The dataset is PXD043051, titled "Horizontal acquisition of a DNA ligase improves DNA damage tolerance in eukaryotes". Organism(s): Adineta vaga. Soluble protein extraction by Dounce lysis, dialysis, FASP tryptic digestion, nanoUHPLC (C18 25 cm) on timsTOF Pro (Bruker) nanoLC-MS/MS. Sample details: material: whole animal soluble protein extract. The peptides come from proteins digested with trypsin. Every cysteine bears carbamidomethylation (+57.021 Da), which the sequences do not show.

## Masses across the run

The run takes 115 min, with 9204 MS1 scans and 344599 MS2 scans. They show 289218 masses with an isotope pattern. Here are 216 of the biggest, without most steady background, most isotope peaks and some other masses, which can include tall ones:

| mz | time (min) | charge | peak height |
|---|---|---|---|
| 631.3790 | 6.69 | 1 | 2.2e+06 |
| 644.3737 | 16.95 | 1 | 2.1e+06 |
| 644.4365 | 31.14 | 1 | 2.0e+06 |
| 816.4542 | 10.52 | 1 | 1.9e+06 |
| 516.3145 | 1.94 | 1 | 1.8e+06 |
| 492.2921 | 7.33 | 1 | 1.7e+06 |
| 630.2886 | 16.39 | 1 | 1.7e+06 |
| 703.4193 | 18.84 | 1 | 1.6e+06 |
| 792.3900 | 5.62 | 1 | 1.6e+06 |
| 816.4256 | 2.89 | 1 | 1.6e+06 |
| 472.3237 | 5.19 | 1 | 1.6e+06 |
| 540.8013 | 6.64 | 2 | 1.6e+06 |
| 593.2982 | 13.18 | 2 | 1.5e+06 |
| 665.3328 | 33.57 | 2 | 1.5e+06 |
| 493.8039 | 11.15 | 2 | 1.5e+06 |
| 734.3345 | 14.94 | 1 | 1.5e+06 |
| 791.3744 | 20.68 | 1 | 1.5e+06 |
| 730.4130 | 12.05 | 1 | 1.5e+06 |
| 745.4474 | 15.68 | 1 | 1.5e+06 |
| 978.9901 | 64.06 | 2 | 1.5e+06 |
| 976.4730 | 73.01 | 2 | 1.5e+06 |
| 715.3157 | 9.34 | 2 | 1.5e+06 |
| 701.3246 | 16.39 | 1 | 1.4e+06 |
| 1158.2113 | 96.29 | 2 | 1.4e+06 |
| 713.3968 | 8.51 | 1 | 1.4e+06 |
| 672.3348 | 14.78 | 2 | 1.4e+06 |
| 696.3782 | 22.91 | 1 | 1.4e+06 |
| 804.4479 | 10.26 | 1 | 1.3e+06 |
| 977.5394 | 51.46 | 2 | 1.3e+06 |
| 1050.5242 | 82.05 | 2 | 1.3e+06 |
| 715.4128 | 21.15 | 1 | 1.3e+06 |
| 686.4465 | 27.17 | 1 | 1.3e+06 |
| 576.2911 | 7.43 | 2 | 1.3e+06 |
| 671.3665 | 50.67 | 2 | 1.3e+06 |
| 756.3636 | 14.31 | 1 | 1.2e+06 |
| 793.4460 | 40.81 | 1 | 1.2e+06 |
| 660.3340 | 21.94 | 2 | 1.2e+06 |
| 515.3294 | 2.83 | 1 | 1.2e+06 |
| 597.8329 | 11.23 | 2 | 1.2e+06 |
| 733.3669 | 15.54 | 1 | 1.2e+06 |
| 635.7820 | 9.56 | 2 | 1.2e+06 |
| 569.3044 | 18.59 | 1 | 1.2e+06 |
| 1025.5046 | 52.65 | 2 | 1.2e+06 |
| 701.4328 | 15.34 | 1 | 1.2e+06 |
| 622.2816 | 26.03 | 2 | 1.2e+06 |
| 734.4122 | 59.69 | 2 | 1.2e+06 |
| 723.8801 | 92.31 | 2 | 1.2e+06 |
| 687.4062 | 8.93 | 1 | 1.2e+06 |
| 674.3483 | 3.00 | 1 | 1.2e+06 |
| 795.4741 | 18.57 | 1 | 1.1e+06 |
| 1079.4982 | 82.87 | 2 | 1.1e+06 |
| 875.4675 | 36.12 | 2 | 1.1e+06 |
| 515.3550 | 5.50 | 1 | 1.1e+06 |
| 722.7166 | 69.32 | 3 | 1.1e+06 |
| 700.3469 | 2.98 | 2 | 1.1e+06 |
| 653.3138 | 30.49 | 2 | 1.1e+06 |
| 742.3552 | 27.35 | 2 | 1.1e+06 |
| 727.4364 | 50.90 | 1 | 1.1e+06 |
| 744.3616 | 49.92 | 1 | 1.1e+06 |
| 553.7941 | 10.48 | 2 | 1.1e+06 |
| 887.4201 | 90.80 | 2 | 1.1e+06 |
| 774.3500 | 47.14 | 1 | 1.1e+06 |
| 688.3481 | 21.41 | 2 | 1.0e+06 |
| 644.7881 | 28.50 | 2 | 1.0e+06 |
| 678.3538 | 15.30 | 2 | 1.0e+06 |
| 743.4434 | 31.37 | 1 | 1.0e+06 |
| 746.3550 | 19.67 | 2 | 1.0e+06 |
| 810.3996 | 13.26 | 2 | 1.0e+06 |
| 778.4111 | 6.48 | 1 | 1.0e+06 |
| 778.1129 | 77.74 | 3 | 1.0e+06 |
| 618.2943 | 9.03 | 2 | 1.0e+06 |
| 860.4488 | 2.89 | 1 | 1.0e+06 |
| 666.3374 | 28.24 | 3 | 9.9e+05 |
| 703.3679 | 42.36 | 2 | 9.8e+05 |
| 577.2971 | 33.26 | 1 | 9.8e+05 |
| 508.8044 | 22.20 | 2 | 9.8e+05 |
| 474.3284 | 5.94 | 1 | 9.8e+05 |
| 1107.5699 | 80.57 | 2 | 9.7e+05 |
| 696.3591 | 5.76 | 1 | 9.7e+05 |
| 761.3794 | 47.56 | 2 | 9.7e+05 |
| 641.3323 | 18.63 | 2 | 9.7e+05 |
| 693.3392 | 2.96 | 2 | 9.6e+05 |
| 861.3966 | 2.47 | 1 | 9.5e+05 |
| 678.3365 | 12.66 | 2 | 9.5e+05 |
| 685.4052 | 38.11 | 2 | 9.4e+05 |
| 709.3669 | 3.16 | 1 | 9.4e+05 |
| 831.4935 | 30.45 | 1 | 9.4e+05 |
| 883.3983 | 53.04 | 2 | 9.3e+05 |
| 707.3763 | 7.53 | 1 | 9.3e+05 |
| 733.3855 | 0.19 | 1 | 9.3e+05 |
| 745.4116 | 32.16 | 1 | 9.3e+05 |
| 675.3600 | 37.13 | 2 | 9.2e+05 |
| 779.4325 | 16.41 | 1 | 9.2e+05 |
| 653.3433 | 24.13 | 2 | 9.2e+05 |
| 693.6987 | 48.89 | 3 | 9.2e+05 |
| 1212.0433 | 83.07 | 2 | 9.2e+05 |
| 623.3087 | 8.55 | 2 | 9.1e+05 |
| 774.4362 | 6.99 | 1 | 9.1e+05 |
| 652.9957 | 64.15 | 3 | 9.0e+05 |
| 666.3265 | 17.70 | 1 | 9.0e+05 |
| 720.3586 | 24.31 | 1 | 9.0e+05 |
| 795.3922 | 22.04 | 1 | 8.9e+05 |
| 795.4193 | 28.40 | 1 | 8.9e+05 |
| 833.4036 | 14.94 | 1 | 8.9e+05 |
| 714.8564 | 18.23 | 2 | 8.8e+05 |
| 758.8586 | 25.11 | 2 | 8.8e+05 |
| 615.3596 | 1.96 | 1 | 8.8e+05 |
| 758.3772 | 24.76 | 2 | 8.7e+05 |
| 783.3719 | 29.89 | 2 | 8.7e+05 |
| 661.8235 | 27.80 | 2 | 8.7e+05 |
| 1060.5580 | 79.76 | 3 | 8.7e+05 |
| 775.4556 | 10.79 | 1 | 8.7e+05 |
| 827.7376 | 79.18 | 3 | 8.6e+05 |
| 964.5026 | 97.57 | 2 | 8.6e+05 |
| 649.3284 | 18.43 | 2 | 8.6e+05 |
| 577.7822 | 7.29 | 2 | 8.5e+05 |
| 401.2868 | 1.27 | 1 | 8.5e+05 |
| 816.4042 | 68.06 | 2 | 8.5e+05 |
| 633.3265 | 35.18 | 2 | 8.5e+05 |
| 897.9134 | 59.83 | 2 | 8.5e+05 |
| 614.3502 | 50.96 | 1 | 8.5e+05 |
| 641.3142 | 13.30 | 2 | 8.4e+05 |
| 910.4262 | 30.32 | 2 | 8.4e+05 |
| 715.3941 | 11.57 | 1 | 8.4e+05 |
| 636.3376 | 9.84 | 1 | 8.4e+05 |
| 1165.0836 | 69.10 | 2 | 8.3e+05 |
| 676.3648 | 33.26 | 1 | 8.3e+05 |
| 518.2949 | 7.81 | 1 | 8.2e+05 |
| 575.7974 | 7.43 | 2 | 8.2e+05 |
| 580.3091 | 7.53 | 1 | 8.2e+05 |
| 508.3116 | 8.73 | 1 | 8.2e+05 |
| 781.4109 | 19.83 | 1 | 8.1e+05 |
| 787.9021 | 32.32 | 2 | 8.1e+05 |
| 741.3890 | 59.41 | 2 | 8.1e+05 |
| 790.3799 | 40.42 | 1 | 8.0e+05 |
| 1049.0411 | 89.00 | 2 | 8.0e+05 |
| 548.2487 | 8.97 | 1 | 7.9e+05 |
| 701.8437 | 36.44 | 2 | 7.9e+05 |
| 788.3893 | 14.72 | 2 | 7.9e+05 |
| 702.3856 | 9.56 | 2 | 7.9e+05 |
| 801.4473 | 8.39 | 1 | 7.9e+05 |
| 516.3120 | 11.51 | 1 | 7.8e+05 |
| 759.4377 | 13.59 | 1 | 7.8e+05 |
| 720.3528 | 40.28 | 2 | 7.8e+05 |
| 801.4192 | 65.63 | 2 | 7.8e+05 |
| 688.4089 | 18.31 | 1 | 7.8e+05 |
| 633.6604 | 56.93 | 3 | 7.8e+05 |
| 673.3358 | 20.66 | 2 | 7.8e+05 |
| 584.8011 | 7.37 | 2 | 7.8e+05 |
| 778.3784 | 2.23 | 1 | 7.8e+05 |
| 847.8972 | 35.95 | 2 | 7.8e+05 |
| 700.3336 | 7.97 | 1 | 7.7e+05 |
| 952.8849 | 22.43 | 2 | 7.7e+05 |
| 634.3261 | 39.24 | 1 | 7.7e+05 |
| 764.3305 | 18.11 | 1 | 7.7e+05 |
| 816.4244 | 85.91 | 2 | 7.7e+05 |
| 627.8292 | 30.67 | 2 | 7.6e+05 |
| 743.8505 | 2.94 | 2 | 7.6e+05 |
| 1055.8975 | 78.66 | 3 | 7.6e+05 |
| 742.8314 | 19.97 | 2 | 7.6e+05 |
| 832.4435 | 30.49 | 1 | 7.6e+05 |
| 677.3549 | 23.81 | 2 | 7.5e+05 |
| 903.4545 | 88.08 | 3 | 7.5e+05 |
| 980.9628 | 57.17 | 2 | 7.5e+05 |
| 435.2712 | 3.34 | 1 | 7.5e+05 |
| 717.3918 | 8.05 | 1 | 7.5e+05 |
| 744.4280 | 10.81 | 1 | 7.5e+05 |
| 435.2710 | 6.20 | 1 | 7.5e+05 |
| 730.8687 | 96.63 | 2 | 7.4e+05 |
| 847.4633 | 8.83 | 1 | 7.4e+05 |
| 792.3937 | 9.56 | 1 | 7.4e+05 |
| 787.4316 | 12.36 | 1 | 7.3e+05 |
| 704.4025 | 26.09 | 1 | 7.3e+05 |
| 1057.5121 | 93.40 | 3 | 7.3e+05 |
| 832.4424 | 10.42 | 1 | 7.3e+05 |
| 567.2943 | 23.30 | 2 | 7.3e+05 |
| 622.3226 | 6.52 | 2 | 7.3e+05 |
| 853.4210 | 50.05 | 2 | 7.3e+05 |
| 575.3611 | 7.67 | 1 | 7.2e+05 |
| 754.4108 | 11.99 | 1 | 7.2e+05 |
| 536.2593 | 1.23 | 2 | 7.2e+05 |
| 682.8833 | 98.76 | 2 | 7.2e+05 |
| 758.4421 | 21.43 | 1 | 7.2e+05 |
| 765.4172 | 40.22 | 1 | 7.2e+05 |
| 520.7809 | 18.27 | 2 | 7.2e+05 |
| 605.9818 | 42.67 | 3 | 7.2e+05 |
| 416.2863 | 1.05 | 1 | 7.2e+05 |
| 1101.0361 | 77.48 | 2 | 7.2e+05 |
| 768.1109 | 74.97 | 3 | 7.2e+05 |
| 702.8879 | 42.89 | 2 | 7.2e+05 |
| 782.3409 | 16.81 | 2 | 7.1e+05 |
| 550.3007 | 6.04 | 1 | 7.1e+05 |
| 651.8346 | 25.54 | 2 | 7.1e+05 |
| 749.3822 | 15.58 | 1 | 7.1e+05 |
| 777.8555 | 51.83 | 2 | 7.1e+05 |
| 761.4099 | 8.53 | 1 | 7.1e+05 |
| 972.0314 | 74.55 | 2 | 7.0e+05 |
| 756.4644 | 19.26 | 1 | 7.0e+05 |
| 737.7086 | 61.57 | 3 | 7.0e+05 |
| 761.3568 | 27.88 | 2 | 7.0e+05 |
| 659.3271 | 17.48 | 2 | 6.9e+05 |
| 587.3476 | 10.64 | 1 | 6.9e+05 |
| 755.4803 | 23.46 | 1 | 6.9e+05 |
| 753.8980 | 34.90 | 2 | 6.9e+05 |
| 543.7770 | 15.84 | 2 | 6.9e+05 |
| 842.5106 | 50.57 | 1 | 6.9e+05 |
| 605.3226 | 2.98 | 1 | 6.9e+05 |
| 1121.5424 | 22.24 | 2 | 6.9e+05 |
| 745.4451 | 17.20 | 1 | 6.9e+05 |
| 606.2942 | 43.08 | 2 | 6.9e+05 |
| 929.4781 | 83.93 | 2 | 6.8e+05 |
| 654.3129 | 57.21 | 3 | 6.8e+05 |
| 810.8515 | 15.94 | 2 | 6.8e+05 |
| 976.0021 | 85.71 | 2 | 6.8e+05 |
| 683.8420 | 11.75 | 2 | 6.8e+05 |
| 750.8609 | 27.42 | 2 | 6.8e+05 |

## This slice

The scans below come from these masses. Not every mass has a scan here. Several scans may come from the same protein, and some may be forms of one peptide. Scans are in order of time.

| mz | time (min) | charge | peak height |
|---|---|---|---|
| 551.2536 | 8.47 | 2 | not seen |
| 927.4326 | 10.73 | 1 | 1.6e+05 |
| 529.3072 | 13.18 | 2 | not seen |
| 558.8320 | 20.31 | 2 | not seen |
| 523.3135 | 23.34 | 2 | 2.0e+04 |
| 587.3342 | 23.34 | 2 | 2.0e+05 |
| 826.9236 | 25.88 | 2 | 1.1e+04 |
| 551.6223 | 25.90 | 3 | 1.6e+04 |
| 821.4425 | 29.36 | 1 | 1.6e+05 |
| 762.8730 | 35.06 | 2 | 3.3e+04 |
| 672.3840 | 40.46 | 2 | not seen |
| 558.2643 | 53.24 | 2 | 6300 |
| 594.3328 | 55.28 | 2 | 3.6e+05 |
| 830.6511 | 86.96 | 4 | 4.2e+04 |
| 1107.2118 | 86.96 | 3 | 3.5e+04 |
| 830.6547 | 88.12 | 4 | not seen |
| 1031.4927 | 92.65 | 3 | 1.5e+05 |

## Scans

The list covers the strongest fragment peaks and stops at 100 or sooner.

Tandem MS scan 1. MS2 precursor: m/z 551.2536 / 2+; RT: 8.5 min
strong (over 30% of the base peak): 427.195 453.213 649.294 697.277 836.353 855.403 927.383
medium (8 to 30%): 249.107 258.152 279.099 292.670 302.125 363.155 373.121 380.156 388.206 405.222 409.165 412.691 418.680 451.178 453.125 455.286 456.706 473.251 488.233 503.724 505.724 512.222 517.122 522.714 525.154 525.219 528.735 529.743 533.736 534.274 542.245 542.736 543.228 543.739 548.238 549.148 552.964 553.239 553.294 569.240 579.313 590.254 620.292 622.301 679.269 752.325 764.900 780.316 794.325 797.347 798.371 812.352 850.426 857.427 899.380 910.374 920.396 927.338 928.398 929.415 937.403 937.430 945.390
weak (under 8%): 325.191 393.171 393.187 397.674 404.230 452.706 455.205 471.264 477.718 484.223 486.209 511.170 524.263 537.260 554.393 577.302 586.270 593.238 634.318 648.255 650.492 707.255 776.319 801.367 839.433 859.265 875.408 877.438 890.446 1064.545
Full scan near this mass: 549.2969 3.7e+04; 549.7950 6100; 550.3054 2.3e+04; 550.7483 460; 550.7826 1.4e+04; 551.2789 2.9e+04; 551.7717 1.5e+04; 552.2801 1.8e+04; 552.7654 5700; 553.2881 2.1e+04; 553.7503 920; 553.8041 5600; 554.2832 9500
Peak labels: b3-NH3 388.206; b6-H2O++ 397.674; b3 405.222; y6-NH3++ 418.680; y6++ 427.195; y3 453.213; y7++ 477.718; b4 534.274; parent-H2O++ 542.245; parent-NH3++ 542.736; b5 649.294; y5-H2O 679.269; y5 697.277; b6 812.352; y6-NH3 836.353; b7-NH3 910.374; b7 927.383; y7-NH3 937.403
Rank 1: FTREDYDR - very strong
From: Uncharacterized protein (EDS130_LOCUS13011, A0A814E6R3, Adineta ricciae)

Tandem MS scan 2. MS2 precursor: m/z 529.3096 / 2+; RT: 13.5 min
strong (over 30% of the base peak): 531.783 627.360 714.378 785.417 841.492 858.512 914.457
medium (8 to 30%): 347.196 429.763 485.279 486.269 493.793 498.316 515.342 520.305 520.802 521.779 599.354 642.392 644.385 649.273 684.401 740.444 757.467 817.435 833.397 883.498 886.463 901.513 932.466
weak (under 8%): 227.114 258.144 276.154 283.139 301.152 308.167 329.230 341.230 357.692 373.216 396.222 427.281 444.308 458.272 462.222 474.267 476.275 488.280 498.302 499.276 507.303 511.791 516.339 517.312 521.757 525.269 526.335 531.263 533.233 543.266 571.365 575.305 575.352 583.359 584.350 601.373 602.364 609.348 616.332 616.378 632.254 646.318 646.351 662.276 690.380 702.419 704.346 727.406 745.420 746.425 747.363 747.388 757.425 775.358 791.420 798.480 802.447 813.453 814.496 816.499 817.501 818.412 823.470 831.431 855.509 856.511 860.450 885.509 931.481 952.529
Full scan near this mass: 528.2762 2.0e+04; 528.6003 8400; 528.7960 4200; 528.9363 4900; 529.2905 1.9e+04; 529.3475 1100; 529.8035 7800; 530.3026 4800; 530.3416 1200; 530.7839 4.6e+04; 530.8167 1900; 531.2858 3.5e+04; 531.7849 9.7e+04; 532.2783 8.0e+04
Peak labels: b3-H2O 283.139; b3 301.152; internal ALR 341.230; b4-H2O 396.222; y3-NH3 427.281; y7++ 429.763; y3 444.308; y8-NH3++ 485.279; y8++ 493.793; y4-NH3 498.316; y4 515.342; parent-H2O++ 520.305; parent-NH3++ 520.802; b5-H2O 525.269; y5-NH3 627.360; y5 644.385; b7 727.406; y6-NH3 740.444; y6 757.467; y7-NH3 841.492; a8 855.509; a8 isotope 856.511; y7 858.512; b8 883.498
Rank 1: AQTIEALRR - very strong
From: Uncharacterized protein (EDS130_LOCUS13011, A0A814E6R3, Adineta ricciae)

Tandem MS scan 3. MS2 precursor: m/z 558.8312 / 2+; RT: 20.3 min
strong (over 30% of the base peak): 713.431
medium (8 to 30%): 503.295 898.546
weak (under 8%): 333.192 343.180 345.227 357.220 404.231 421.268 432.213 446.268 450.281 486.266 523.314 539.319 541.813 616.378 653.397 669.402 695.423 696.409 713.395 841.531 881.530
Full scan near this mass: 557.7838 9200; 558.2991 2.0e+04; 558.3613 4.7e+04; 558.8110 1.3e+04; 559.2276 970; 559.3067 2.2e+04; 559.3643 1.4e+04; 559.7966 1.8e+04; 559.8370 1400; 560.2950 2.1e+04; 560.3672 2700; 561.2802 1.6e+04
Peak labels: internal FGK 333.192; y3 345.227; y7++ 357.220; b4 404.231; y8++ 421.268; y4 446.268; y5-NH3 486.266; y5 503.295; y10++ 523.314; internal PLGTVA 539.319; y6 616.378; y7-H2O 695.423; y7-NH3 696.409; y7 713.431; y8 841.531; y9-NH3 881.530; y9 898.546
Rank 1: AFGKPLGTVAR - very strong
From: Uncharacterized protein (EDS130_LOCUS13011, A0A814E6R3, Adineta ricciae)

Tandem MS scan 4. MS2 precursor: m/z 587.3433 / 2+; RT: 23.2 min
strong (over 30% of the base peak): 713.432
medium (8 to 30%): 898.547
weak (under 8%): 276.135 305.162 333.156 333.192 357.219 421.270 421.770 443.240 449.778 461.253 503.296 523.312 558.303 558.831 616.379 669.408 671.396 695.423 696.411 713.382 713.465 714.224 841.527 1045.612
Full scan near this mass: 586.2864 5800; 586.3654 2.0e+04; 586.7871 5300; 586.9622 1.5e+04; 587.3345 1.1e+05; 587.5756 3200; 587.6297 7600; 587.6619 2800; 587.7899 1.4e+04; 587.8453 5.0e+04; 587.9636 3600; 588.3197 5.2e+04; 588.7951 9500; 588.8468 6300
Compared with scan 3, the neutral mass is about 57.02 Da heavier. The peaks in common include scan 3's y5, y6, y7, y7++, y8, y8++, y9 and y10++. Shifted by that mass: that scan's b4 to 461.253 (b5 here).
Peak labels: b3 276.135; a4 305.162; b4 333.156; internal FGK 333.192; y7++ 357.219; y8++ 421.270; y8++ isotope 421.770; b5-H2O 443.240; y9++ 449.778; b5 461.253; y5 503.296; y10++ 523.312; b6 558.303; y11++ 558.831; y6 616.379; y7-H2O 695.423; y7-NH3 696.411; y7 713.432; y8 841.527; y9 898.547; y10 1045.612
Rank 1: GAFGKPLGTVAR - very strong
From: Uncharacterized protein (EDS130_LOCUS13011, A0A814E6R3, Adineta ricciae)

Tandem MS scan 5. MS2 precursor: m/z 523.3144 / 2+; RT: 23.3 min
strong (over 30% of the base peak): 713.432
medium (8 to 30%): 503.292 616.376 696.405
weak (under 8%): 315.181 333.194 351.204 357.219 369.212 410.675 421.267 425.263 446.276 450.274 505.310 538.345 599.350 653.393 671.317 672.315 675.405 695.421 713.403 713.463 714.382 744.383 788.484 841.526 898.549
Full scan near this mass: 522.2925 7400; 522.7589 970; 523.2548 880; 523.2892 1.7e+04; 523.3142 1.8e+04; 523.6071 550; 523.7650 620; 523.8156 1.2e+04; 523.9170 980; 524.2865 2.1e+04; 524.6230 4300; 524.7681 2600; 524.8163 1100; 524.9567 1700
Against scan 3, the neutral mass is about 71.03 Da lighter. Recurring here: scan 3's y4, y5, y6, y7, y7++, y8, y8++ and y9. Shifted by that mass: scan 3's b4 to 333.194 (b3 here).
Peak labels: b3-H2O 315.181; b3 333.194; b7++ 351.204; y7++ 357.219; internal PLGT 369.212; y8++ 421.267; y4 446.276; y5 503.292; y6-NH3 599.350; y6 616.376; y7-H2O 695.421; y7-NH3 696.405; y7 713.432; y8 841.526; y9 898.549
Rank 1: FGKPLGTVAR - very strong
From: Uncharacterized protein (EDS130_LOCUS13011, A0A814E6R3, Adineta ricciae)

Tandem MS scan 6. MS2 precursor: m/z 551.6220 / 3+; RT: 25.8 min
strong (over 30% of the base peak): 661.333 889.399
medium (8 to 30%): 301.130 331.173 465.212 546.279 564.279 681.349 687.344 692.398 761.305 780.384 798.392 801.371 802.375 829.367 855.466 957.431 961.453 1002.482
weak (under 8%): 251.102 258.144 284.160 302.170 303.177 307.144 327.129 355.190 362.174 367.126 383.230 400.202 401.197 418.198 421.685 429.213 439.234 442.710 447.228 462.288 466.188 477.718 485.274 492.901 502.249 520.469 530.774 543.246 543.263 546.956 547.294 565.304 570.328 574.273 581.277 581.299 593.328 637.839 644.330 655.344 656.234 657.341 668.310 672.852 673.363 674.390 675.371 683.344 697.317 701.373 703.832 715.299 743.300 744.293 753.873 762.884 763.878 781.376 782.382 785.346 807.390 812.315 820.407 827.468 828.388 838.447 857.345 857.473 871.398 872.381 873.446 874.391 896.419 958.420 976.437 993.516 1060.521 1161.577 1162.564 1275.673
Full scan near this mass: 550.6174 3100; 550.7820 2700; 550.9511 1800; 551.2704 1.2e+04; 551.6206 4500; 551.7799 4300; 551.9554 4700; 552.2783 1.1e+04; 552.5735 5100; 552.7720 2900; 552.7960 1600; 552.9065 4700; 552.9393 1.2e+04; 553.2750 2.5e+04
Peak labels: internal VGT 258.144; y2 307.144; y6++ 331.173; b3-NH3 362.174; y4 465.212; y5-H2O 546.279; y5 564.279; y11++ 637.839; y6 661.333; b6-H2O 674.390; b6-NH3 675.371; y12++ 681.349; b6 692.398; b13++ 753.873; y13++ 762.884; y7-H2O 780.384; y7-NH3 781.376; y7 798.392; a7 827.468; b7-NH3 838.447; b7 855.466; y8 961.453
Rank 1: KYSVTIYHPVGTCK - very strong
From: Glucose-methanol-choline oxidoreductase N-terminal domain-containing protein (JYZ213_LOCUS37854, A0A819W5L4, Adineta steineri)

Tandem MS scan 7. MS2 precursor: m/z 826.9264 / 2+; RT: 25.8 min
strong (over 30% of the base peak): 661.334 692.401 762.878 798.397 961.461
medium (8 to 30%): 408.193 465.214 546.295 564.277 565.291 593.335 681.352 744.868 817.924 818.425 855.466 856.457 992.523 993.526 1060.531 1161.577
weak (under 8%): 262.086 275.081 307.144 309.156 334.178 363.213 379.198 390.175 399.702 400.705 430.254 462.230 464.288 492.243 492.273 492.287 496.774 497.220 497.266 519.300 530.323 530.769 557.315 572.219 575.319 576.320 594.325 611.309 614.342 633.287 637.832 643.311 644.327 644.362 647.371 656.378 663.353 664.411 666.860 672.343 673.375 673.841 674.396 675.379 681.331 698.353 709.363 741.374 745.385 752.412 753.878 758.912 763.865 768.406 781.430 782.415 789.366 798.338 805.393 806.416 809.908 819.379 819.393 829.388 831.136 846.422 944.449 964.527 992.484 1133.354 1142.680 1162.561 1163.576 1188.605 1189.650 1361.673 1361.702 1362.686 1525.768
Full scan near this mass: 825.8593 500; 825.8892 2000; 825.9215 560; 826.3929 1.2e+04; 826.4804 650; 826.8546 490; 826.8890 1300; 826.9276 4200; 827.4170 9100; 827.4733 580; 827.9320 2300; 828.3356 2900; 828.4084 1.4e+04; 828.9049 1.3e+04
The same neutral mass as scan 6, at another charge and at about the same time. Recurring here: scan 6's y4, y5, y6, y7, y8, y11++, y12++ and y13++.
Peak labels: internal TC 262.086; y2 307.144; b3 379.198; y7++ 399.702; y3 408.193; y4 465.214; y5 564.277; y11++ 637.832; y6 661.334; y12-H2O++ 672.343; b6-H2O 674.396; b6-NH3 675.379; y12++ 681.352; b6 692.401; b13-H2O++ 744.868; b13++ 753.878; y13++ 762.878; y7 798.397; parent-H2O++ 817.924; parent-NH3++ 818.425; b7 855.466; y8 961.461; a8 964.527; b8 992.523; y12 1361.702
Rank 1: KYSVTIYHPVGTCK - very strong
From: Glucose-methanol-choline oxidoreductase N-terminal domain-containing protein (JYZ213_LOCUS37854, A0A819W5L4, Adineta steineri)

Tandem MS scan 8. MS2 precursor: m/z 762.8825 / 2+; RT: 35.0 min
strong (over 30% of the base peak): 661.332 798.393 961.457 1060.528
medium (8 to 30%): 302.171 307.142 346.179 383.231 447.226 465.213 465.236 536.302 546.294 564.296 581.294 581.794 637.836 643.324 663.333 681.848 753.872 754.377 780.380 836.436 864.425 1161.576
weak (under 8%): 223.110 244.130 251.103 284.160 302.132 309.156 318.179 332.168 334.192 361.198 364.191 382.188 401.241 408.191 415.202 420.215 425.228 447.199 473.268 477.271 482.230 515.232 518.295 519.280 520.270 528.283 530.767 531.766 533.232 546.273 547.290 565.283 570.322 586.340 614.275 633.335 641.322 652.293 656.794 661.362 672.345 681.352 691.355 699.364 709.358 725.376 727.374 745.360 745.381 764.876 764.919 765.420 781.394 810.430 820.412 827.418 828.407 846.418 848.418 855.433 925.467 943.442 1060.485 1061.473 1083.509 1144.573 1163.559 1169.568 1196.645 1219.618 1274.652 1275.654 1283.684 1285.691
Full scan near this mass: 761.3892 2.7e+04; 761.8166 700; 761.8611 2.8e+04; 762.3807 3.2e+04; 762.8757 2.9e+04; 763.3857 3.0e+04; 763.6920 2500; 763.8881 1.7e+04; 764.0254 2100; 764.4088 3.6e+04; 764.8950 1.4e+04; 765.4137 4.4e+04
Relative to scan 7, the neutral mass is about 128.09 Da lighter. Shared peaks include scan 7's y2, y3, y4, y6, y7, y8, y11++ and y12++. Shifted by that mass: that scan's b3 to 251.103 (b2 here), b7 to 727.374 (b6 here), b8 to 864.425 (b7 here).
Peak labels: a2 223.110; b2 251.103; y2 307.142; internal SVTI 401.241; y3 408.191; y4-H2O 447.199; y4 465.213; internal VTIY 477.271; internal PVGTC 515.232; b9++ 530.767; y5-H2O 546.273; b5-H2O 546.294; b5 564.296; y11++ 637.836; y6-H2O 643.324; y6 661.332; y12-H2O++ 672.345; y12++ 681.352; b6-H2O 709.358; b6 727.374; parent-H2O++ 753.872; parent-NH3++ 754.377; y7-H2O 780.380; y7 798.393; a7 836.436; b7-H2O 846.418; b7 864.425; y8-H2O 943.442; y8 961.457; b9 1060.528; y11 1274.652
Rank 1: YSVTIYHPVGTCK - very strong
From: Glucose-methanol-choline oxidoreductase N-terminal domain-containing protein (JYZ213_LOCUS37854, A0A819W5L4, Adineta steineri)

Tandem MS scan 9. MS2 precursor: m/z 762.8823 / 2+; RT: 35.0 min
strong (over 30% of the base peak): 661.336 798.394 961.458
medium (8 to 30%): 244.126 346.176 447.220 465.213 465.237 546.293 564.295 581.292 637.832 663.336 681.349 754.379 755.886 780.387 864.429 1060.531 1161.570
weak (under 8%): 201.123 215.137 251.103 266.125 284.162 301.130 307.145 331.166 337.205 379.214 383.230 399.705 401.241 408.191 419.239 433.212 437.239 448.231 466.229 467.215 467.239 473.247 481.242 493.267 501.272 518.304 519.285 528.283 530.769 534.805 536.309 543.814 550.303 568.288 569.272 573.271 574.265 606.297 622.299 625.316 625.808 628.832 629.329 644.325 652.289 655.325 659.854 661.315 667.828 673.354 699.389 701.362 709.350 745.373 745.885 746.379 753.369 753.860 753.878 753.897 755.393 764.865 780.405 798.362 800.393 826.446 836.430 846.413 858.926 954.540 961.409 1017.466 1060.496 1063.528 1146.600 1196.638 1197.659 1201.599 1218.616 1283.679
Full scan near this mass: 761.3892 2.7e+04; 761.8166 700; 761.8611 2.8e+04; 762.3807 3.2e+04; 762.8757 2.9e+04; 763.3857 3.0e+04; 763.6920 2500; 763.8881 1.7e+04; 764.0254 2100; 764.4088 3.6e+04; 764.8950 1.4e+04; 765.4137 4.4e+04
Same precursor as scan 8 and at about the same time. Shared peaks include scan 8's y2, y3, y4, y6, y7, y8, y11++ and y12++.
Peak labels: internal VT 201.123; internal TI 215.137; b2 251.103; internal YH 301.130; y2 307.145; y6++ 331.166; y7++ 399.705; internal SVTI 401.241; y3 408.191; b4-H2O 433.212; y4 465.213; b8++ 481.242; a5 536.309; b5-H2O 546.293; b5 564.295; y11-H2O++ 628.832; y11-H2O++ isotope 629.329; y11++ 637.832; y6 661.336; y12++ 681.349; b6-H2O 709.350; parent-H2O++ 753.878; y7-H2O 780.387; y7 798.394; a7 836.430; b7-H2O 846.413; b7 864.429; y8 961.458; b11 1218.616
Rank 1: YSVTIYHPVGTCK - very strong
From: Glucose-methanol-choline oxidoreductase N-terminal domain-containing protein (JYZ213_LOCUS37854, A0A819W5L4, Adineta steineri)

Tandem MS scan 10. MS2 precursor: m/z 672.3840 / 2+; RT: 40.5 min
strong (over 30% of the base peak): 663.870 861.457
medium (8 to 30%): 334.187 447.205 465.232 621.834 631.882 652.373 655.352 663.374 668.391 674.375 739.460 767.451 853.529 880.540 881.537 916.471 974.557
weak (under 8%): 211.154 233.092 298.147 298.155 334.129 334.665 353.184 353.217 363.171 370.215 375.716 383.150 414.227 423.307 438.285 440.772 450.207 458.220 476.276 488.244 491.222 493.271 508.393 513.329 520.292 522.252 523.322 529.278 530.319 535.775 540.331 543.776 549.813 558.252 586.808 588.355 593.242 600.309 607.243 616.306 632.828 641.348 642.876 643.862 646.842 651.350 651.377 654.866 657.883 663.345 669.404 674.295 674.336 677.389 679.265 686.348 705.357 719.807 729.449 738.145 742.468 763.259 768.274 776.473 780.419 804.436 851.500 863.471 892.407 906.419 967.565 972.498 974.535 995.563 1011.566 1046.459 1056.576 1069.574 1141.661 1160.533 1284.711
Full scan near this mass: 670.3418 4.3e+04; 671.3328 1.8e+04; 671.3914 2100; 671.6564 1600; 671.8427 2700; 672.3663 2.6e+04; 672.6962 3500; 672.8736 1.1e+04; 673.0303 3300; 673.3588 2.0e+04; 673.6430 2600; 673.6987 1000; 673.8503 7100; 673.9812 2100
Peak labels: b3 370.215; b7-NH3++ 375.716; b8++ 440.772; y4-NH3 447.205; b5 540.331; b10++ 549.813; b6-NH3 651.350; parent-H2O++ 663.374; parent-NH3++ 663.870; b6 668.391; a7 739.460; b7 767.451; y7 804.436; y8 861.457; b8 880.540; y9 974.535; b9 1011.566
Rank 1: RVNIGQVIMSAR - very strong
From: Uncharacterized protein (EDS130_LOCUS13011, A0A814E6R3, Adineta ricciae)

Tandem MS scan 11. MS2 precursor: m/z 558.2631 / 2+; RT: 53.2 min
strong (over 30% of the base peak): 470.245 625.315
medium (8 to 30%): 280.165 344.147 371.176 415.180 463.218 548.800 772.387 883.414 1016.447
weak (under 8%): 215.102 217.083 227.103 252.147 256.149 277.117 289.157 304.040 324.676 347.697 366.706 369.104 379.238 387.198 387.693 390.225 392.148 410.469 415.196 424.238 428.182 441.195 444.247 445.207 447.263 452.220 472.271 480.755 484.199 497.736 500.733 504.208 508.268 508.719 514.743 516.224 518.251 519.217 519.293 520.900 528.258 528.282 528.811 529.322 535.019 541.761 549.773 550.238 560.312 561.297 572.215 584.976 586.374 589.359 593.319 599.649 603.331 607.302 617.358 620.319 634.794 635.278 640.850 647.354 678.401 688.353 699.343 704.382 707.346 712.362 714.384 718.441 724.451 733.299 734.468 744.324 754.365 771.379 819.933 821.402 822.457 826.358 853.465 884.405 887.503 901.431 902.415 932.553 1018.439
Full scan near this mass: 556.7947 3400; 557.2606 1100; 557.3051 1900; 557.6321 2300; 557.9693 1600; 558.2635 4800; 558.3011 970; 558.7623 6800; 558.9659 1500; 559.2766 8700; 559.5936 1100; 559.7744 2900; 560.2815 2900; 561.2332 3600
Peak labels: b2 215.102; b3 344.147; internal PLC 371.176; internal DEF 392.148; y3 415.180; internal PLCV 470.245; y8++ 508.719; y4 528.258; y5 625.315; y6 772.387; y7-H2O 883.414; y7 901.431; y8 1016.447
Rank 1: VDEFPLCVH - very strong
From: Uncharacterized protein (EDS130_LOCUS13011, A0A814E6R3, Adineta ricciae)

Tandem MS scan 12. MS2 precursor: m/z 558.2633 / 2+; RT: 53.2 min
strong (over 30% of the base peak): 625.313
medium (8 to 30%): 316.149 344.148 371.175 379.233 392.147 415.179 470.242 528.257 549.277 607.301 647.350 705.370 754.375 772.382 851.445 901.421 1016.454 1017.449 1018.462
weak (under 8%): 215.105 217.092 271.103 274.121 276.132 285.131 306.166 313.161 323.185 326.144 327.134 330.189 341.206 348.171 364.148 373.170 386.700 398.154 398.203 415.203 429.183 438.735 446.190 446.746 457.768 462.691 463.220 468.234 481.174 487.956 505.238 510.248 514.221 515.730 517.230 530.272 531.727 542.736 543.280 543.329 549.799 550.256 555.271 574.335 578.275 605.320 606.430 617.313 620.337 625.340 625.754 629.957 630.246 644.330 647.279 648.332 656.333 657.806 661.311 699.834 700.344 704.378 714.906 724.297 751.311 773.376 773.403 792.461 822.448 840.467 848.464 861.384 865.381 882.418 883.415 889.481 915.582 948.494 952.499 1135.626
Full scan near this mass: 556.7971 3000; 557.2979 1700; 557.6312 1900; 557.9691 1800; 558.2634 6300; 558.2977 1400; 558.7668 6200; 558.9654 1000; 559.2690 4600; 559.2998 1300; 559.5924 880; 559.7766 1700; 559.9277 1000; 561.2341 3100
The same precursor as scan 11 and at about the same time. Recurring here: scan 11's b2, b3, y3, y4, y5, y6, y7 and y8.
Peak labels: b2 215.105; y5++ 313.161; a3 316.149; b3 344.148; internal PLC 371.175; y6++ 386.700; internal DEF 392.147; y3 415.179; internal PLCV 470.242; y4-H2O 510.248; y4 528.257; y5 625.313; y6 772.382; b7 861.384; y7-H2O 883.415; y7 901.421; y8 1016.454; y8 isotope 1017.449
Rank 1: VDEFPLCVH - very strong
From: Uncharacterized protein (EDS130_LOCUS13011, A0A814E6R3, Adineta ricciae)

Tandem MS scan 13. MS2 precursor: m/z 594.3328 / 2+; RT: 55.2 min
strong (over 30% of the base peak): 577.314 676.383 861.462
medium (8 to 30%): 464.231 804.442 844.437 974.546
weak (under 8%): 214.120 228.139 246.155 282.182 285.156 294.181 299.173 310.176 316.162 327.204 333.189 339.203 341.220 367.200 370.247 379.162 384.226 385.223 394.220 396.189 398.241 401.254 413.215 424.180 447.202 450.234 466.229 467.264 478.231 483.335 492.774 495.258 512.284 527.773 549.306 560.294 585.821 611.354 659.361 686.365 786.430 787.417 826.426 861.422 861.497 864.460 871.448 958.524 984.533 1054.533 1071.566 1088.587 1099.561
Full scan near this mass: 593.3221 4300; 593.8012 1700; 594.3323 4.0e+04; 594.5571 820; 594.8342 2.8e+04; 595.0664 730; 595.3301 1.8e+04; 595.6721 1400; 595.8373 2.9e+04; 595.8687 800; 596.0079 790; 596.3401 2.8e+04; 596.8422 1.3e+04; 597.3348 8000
Against scan 10, this peptide measures about 156.10 Da lighter. The peaks in common include scan 10's y7, y8 and y9. Moved by the same mass: scan 10's b5 to 384.226 (b4 here), b6 to 512.284 (b5 here), b7 to 611.354 (b6 here).
Peak labels: b2 214.120; y2 246.155; internal NIG 285.156; internal IGQ 299.173; b3-NH3 310.176; y3-NH3 316.162; b3 327.204; y3 333.189; internal QVI 341.220; b4-NH3 367.200; b4 384.226; internal IGQV 398.241; internal NIGQ 413.215; y4-NH3 447.202; y4 464.231; b5-NH3 495.258; b5 512.284; y5-NH3 560.294; y5 577.314; parent-NH3++ 585.821; b6 611.354; y6-NH3 659.361; y6 676.383; y7-H2O 786.430; y7-NH3 787.417; y7 804.442; y8-NH3 844.437; y8 861.462; y9 974.546; y10-NH3 1071.566; y10 1088.587
Rank 1: VNIGQVIMSAR - very strong
From: Uncharacterized protein (EDS130_LOCUS13011, A0A814E6R3, Adineta ricciae)

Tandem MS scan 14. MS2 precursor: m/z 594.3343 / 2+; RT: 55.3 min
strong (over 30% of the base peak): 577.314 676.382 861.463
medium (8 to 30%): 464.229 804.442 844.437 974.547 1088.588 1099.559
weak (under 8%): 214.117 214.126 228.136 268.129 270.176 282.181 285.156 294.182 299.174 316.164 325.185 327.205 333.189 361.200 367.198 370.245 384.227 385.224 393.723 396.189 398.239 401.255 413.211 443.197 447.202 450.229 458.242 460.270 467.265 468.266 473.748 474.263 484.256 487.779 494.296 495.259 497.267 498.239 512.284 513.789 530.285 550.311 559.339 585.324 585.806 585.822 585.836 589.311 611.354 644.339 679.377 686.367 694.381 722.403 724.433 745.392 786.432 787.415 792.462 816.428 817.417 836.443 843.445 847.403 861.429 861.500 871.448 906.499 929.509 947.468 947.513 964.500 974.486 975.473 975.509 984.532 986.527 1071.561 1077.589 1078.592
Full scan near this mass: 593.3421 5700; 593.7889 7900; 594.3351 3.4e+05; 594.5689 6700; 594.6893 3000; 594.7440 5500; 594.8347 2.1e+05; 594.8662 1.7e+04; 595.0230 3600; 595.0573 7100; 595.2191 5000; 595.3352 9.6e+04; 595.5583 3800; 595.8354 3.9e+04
Same precursor as scan 13 and at about the same time. Shared peaks include scan 13's y3, y4, y5, y6, y7, y8, y9 and y10.
Peak labels: b2 214.117; internal NI 228.136; internal NIG 285.156; internal IGQ 299.174; y3-NH3 316.164; b3 327.205; y3 333.189; b4-NH3 367.198; b4 384.227; y7-H2O++ 393.723; internal IGQV 398.239; y4-NH3 447.202; y4 464.229; y9++ 487.779; b5-NH3 495.259; b5 512.284; y5 577.314; parent-H2O++ 585.324; parent-NH3++ 585.822; b6 611.354; y6 676.382; b7 724.433; y7-H2O 786.432; y7-NH3 787.415; y7 804.442; y8-H2O 843.445; y8-NH3 844.437; y8 861.463; y9 974.547; y10-NH3 1071.561; y10 1088.588
Rank 1: VNIGQVIMSAR - very strong
From: Uncharacterized protein (EDS130_LOCUS13011, A0A814E6R3, Adineta ricciae)

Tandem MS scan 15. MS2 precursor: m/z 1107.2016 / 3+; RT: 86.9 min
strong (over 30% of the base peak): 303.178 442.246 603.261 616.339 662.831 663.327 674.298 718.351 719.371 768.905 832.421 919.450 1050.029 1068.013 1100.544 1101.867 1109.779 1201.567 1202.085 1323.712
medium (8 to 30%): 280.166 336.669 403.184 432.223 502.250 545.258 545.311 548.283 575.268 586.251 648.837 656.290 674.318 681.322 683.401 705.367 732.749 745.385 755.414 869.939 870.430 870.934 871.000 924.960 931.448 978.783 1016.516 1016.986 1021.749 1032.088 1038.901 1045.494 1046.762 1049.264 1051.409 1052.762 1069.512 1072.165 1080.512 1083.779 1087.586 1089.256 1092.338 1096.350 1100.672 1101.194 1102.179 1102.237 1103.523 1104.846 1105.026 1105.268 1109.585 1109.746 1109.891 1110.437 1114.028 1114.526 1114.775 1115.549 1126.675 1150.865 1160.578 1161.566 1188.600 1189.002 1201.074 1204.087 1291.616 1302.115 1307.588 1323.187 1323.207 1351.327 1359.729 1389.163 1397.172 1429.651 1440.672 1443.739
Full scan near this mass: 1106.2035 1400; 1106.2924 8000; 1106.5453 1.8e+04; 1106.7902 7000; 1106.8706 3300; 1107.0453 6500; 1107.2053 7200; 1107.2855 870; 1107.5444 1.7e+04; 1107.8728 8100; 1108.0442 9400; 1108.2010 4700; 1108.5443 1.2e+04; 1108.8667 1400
Peak labels: y3 303.178; y4 432.223; b4 442.246; y5 545.311; y6 616.339; b11++ 662.831; b11++ isotope 663.327; b6 718.351; b12++ 719.371; y7 745.385; b13++ 768.905; y8 832.421; b15++ 869.939; y9 919.450; b18++ 1080.512; parent-H2O+++ 1101.194; y11 1160.578; b20++ 1201.074; b20++ isotope 1201.567
Rank 1: ARVDEFPLCVHLVSDEYEQLSSEALEAGR - very strong
From: Uncharacterized protein (EDS130_LOCUS13011, A0A814E6R3, Adineta ricciae)

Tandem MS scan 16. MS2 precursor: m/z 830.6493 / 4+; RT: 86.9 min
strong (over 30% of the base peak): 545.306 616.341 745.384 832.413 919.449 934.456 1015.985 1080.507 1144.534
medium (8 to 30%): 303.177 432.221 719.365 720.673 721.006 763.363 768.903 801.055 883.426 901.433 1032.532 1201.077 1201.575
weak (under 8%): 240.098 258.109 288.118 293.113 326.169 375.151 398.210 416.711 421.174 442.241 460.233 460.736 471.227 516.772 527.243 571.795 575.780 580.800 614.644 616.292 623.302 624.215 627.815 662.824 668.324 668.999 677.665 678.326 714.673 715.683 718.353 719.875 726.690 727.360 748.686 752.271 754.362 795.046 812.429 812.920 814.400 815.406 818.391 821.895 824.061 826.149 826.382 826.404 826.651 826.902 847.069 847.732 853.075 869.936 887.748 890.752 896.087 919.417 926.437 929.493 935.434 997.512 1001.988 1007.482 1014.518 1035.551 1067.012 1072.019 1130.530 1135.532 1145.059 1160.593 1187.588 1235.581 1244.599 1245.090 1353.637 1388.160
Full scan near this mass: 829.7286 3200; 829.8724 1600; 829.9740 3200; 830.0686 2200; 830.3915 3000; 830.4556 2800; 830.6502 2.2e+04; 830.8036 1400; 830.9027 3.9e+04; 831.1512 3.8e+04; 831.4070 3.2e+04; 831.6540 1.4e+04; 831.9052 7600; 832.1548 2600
The same neutral mass as scan 15, in a different charge state and at about the same time. Recurring here: that scan's y3, y4, y5, y6, y7, y8, y9 and y11.
Peak labels: internal EQ-H2O 240.098; internal EQ 258.109; internal SEA 288.118; internal EY 293.113; y3 303.177; internal SSEA 375.151; y8++ 416.711; internal YEQ 421.174; y4 432.221; b4 442.241; y9++ 460.233; y10++ 516.772; y5 545.306; y11-H2O++ 571.795; y11++ 580.800; y6 616.341; b16+++ 623.302; b11++ 662.824; b17+++ 677.665; b6 718.353; b12++ 719.365; b18+++ 720.673; b18+++ isotope 721.006; y7 745.384; b19+++ 763.363; b13++ 768.903; b20+++ 801.055; b14++ 812.429; y8-H2O 814.400; b7 815.406; parent-H2O++++ 826.149; parent-NH3++++ 826.404; parent-NH3++++ isotope 826.651; parent-NH3++++ 2nd isotope 826.902; y8 832.413; b15++ 869.936; y9-H2O 901.433; y9 919.449; b16++ 934.456; b17-NH3++ 1007.482; y10-H2O 1014.518; b17++ 1015.985; y10 1032.532; y19++ 1067.012; b18++ 1080.507; b19-H2O++ 1135.532; b19++ 1144.534; y11 1160.593; b10 1187.588; b20++ 1201.077; b20++ isotope 1201.575; b21-H2O++ 1235.581; b21++ 1244.599; b21++ isotope 1245.090; b24++ 1388.160
Rank 1: ARVDEFPLCVHLVSDEYEQLSSEALEAGR - very strong
From: Uncharacterized protein (EDS130_LOCUS13011, A0A814E6R3, Adineta ricciae)

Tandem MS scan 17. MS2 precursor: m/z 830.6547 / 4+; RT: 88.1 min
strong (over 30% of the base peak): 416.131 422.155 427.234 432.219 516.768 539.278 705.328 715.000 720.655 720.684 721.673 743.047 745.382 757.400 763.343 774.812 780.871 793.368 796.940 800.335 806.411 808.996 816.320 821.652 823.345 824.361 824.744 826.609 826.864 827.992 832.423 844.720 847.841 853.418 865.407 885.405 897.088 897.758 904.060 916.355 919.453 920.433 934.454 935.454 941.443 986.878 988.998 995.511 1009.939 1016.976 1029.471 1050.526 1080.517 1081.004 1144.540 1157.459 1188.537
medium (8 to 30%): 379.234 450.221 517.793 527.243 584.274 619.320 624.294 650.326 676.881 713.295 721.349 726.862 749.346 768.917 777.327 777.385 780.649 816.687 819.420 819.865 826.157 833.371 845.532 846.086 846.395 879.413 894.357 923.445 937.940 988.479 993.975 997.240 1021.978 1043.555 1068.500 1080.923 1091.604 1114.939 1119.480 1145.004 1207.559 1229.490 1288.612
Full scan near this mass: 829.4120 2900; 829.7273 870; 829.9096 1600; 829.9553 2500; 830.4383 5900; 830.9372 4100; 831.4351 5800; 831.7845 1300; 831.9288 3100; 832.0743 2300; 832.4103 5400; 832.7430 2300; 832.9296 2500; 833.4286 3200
Same neutral mass as scan 15, at another charge. Recurring here: scan 15's b13++, b18++, y4, y7, y8 and y9.
Peak labels: y4 432.219; y10++ 516.768; b18+++ 720.684; y13++ 726.862; y7 745.382; b13++ 768.917; parent-H2O++++ 826.157; y8 832.423; y9 919.453; b16++ 934.454; b18++ 1080.517; b19++ 1144.540
Rank 1: ARVDEFPLCVHLVSDEYEQLSSEALEAGR - strong
From: Uncharacterized protein (EDS130_LOCUS13011, A0A814E6R3, Adineta ricciae)

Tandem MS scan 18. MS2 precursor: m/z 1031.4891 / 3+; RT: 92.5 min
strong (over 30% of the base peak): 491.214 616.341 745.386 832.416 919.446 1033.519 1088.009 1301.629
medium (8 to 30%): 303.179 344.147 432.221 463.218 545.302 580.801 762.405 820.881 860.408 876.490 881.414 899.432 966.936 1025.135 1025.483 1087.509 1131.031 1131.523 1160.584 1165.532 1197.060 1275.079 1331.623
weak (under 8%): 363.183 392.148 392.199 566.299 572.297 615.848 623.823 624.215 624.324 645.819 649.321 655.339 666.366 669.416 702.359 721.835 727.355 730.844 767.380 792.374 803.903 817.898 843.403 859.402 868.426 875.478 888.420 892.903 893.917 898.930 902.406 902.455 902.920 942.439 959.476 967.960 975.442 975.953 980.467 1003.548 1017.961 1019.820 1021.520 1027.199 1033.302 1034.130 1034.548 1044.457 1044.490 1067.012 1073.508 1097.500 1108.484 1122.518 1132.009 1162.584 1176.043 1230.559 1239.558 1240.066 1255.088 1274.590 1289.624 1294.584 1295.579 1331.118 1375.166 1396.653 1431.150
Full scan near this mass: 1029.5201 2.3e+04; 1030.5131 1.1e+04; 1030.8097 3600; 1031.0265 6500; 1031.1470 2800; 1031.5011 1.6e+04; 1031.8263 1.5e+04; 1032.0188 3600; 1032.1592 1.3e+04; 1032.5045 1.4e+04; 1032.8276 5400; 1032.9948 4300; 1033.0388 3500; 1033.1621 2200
Compared with scan 16, this peptide measures about 227.12 Da lighter. Shared peaks include that scan's y5, y6, y7, y8, y9, y11, y11++ and y19++. Shifted by that mass, divided by the ion's charge: scan 16's b13++ to 655.339 (b11++ here), b16++ to 820.881 (b14++ here), b17++ to 902.406 (b15++ here), b18++ to 966.936 (b16++ here), b20++ to 1087.509 (b18++ here).
Peak labels: y3 303.179; b3 344.147; internal DEF 392.148; y4 432.221; a4 463.218; b4 491.214; y5 545.302; y11++ 580.801; y6 616.341; b11++ 655.339; y7 745.386; b14++ 820.881; y8 832.416; b15++ 902.406; y9 919.446; b8-H2O 942.439; b16++ 966.936; parent-H2O+++ 1025.483; y19++ 1067.012; b18++ 1087.509; b18++ isotope 1088.009; b9 1097.500; b19-NH3++ 1122.518; b19++ 1131.031; b19++ isotope 1131.523; y11 1160.584; b20-H2O++ 1165.532; b21-NH3++ 1230.559; b22++ 1274.590; y12 1289.624; y23++ 1301.629; b23++ 1331.118; b23++ isotope 1331.623; y24++ 1375.166; b25++ 1431.150
Rank 1: VDEFPLCVHLVSDEYEQLSSEALEAGR - very strong
From: Uncharacterized protein (EDS130_LOCUS13011, A0A814E6R3, Adineta ricciae)

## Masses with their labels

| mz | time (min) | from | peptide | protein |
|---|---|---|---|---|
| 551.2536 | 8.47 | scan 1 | FTREDYDR | Uncharacterized protein (A0A814E6R3) |
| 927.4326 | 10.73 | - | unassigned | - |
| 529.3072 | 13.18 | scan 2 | AQTIEALRR | Uncharacterized protein (A0A814E6R3) |
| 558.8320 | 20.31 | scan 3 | AFGKPLGTVAR | Uncharacterized protein (A0A814E6R3) |
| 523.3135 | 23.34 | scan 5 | FGKPLGTVAR | Uncharacterized protein (A0A814E6R3) |
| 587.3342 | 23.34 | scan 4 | GAFGKPLGTVAR | Uncharacterized protein (A0A814E6R3) |
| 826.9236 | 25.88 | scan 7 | KYSVTIYHPVGTCK | Glucose-methanol-choline oxidoreductase N-terminal domain-containing protein (A0A819W5L4) |
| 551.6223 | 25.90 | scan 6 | KYSVTIYHPVGTCK | Glucose-methanol-choline oxidoreductase N-terminal domain-containing protein (A0A819W5L4) |
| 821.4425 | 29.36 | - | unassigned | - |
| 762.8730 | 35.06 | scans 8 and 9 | YSVTIYHPVGTCK | Glucose-methanol-choline oxidoreductase N-terminal domain-containing protein (A0A819W5L4) |
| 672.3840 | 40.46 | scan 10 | RVNIGQVIMSAR | Uncharacterized protein (A0A814E6R3) |
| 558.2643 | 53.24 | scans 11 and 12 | VDEFPLCVH | Uncharacterized protein (A0A814E6R3) |
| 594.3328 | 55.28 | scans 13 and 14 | VNIGQVIMSAR | Uncharacterized protein (A0A814E6R3) |
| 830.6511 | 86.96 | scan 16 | ARVDEFPLCVHLVSDEYEQLSSEALEAGR | Uncharacterized protein (A0A814E6R3) |
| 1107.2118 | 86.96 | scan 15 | ARVDEFPLCVHLVSDEYEQLSSEALEAGR | Uncharacterized protein (A0A814E6R3) |
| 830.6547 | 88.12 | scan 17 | ARVDEFPLCVHLVSDEYEQLSSEALEAGR | Uncharacterized protein (A0A814E6R3) |
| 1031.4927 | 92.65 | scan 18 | VDEFPLCVHLVSDEYEQLSSEALEAGR | Uncharacterized protein (A0A814E6R3) |

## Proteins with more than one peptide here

- Scans 1, 2, 3, 4, 5, 10, 11, 12, 13, 14, 15, 16, 17 and 18: 10 peptides of Uncharacterized protein (EDS130_LOCUS13011, A0A814E6R3, Adineta ricciae). These scans cover residues 41-69, 117-139, 146-154 and 176-183 of its 215 residues.
- Scans 6, 7, 8 and 9: 2 peptides of Glucose-methanol-choline oxidoreductase N-terminal domain-containing protein (JYZ213_LOCUS37854, A0A819W5L4, Adineta steineri). These scans cover residues 529-542 of its 599 residues.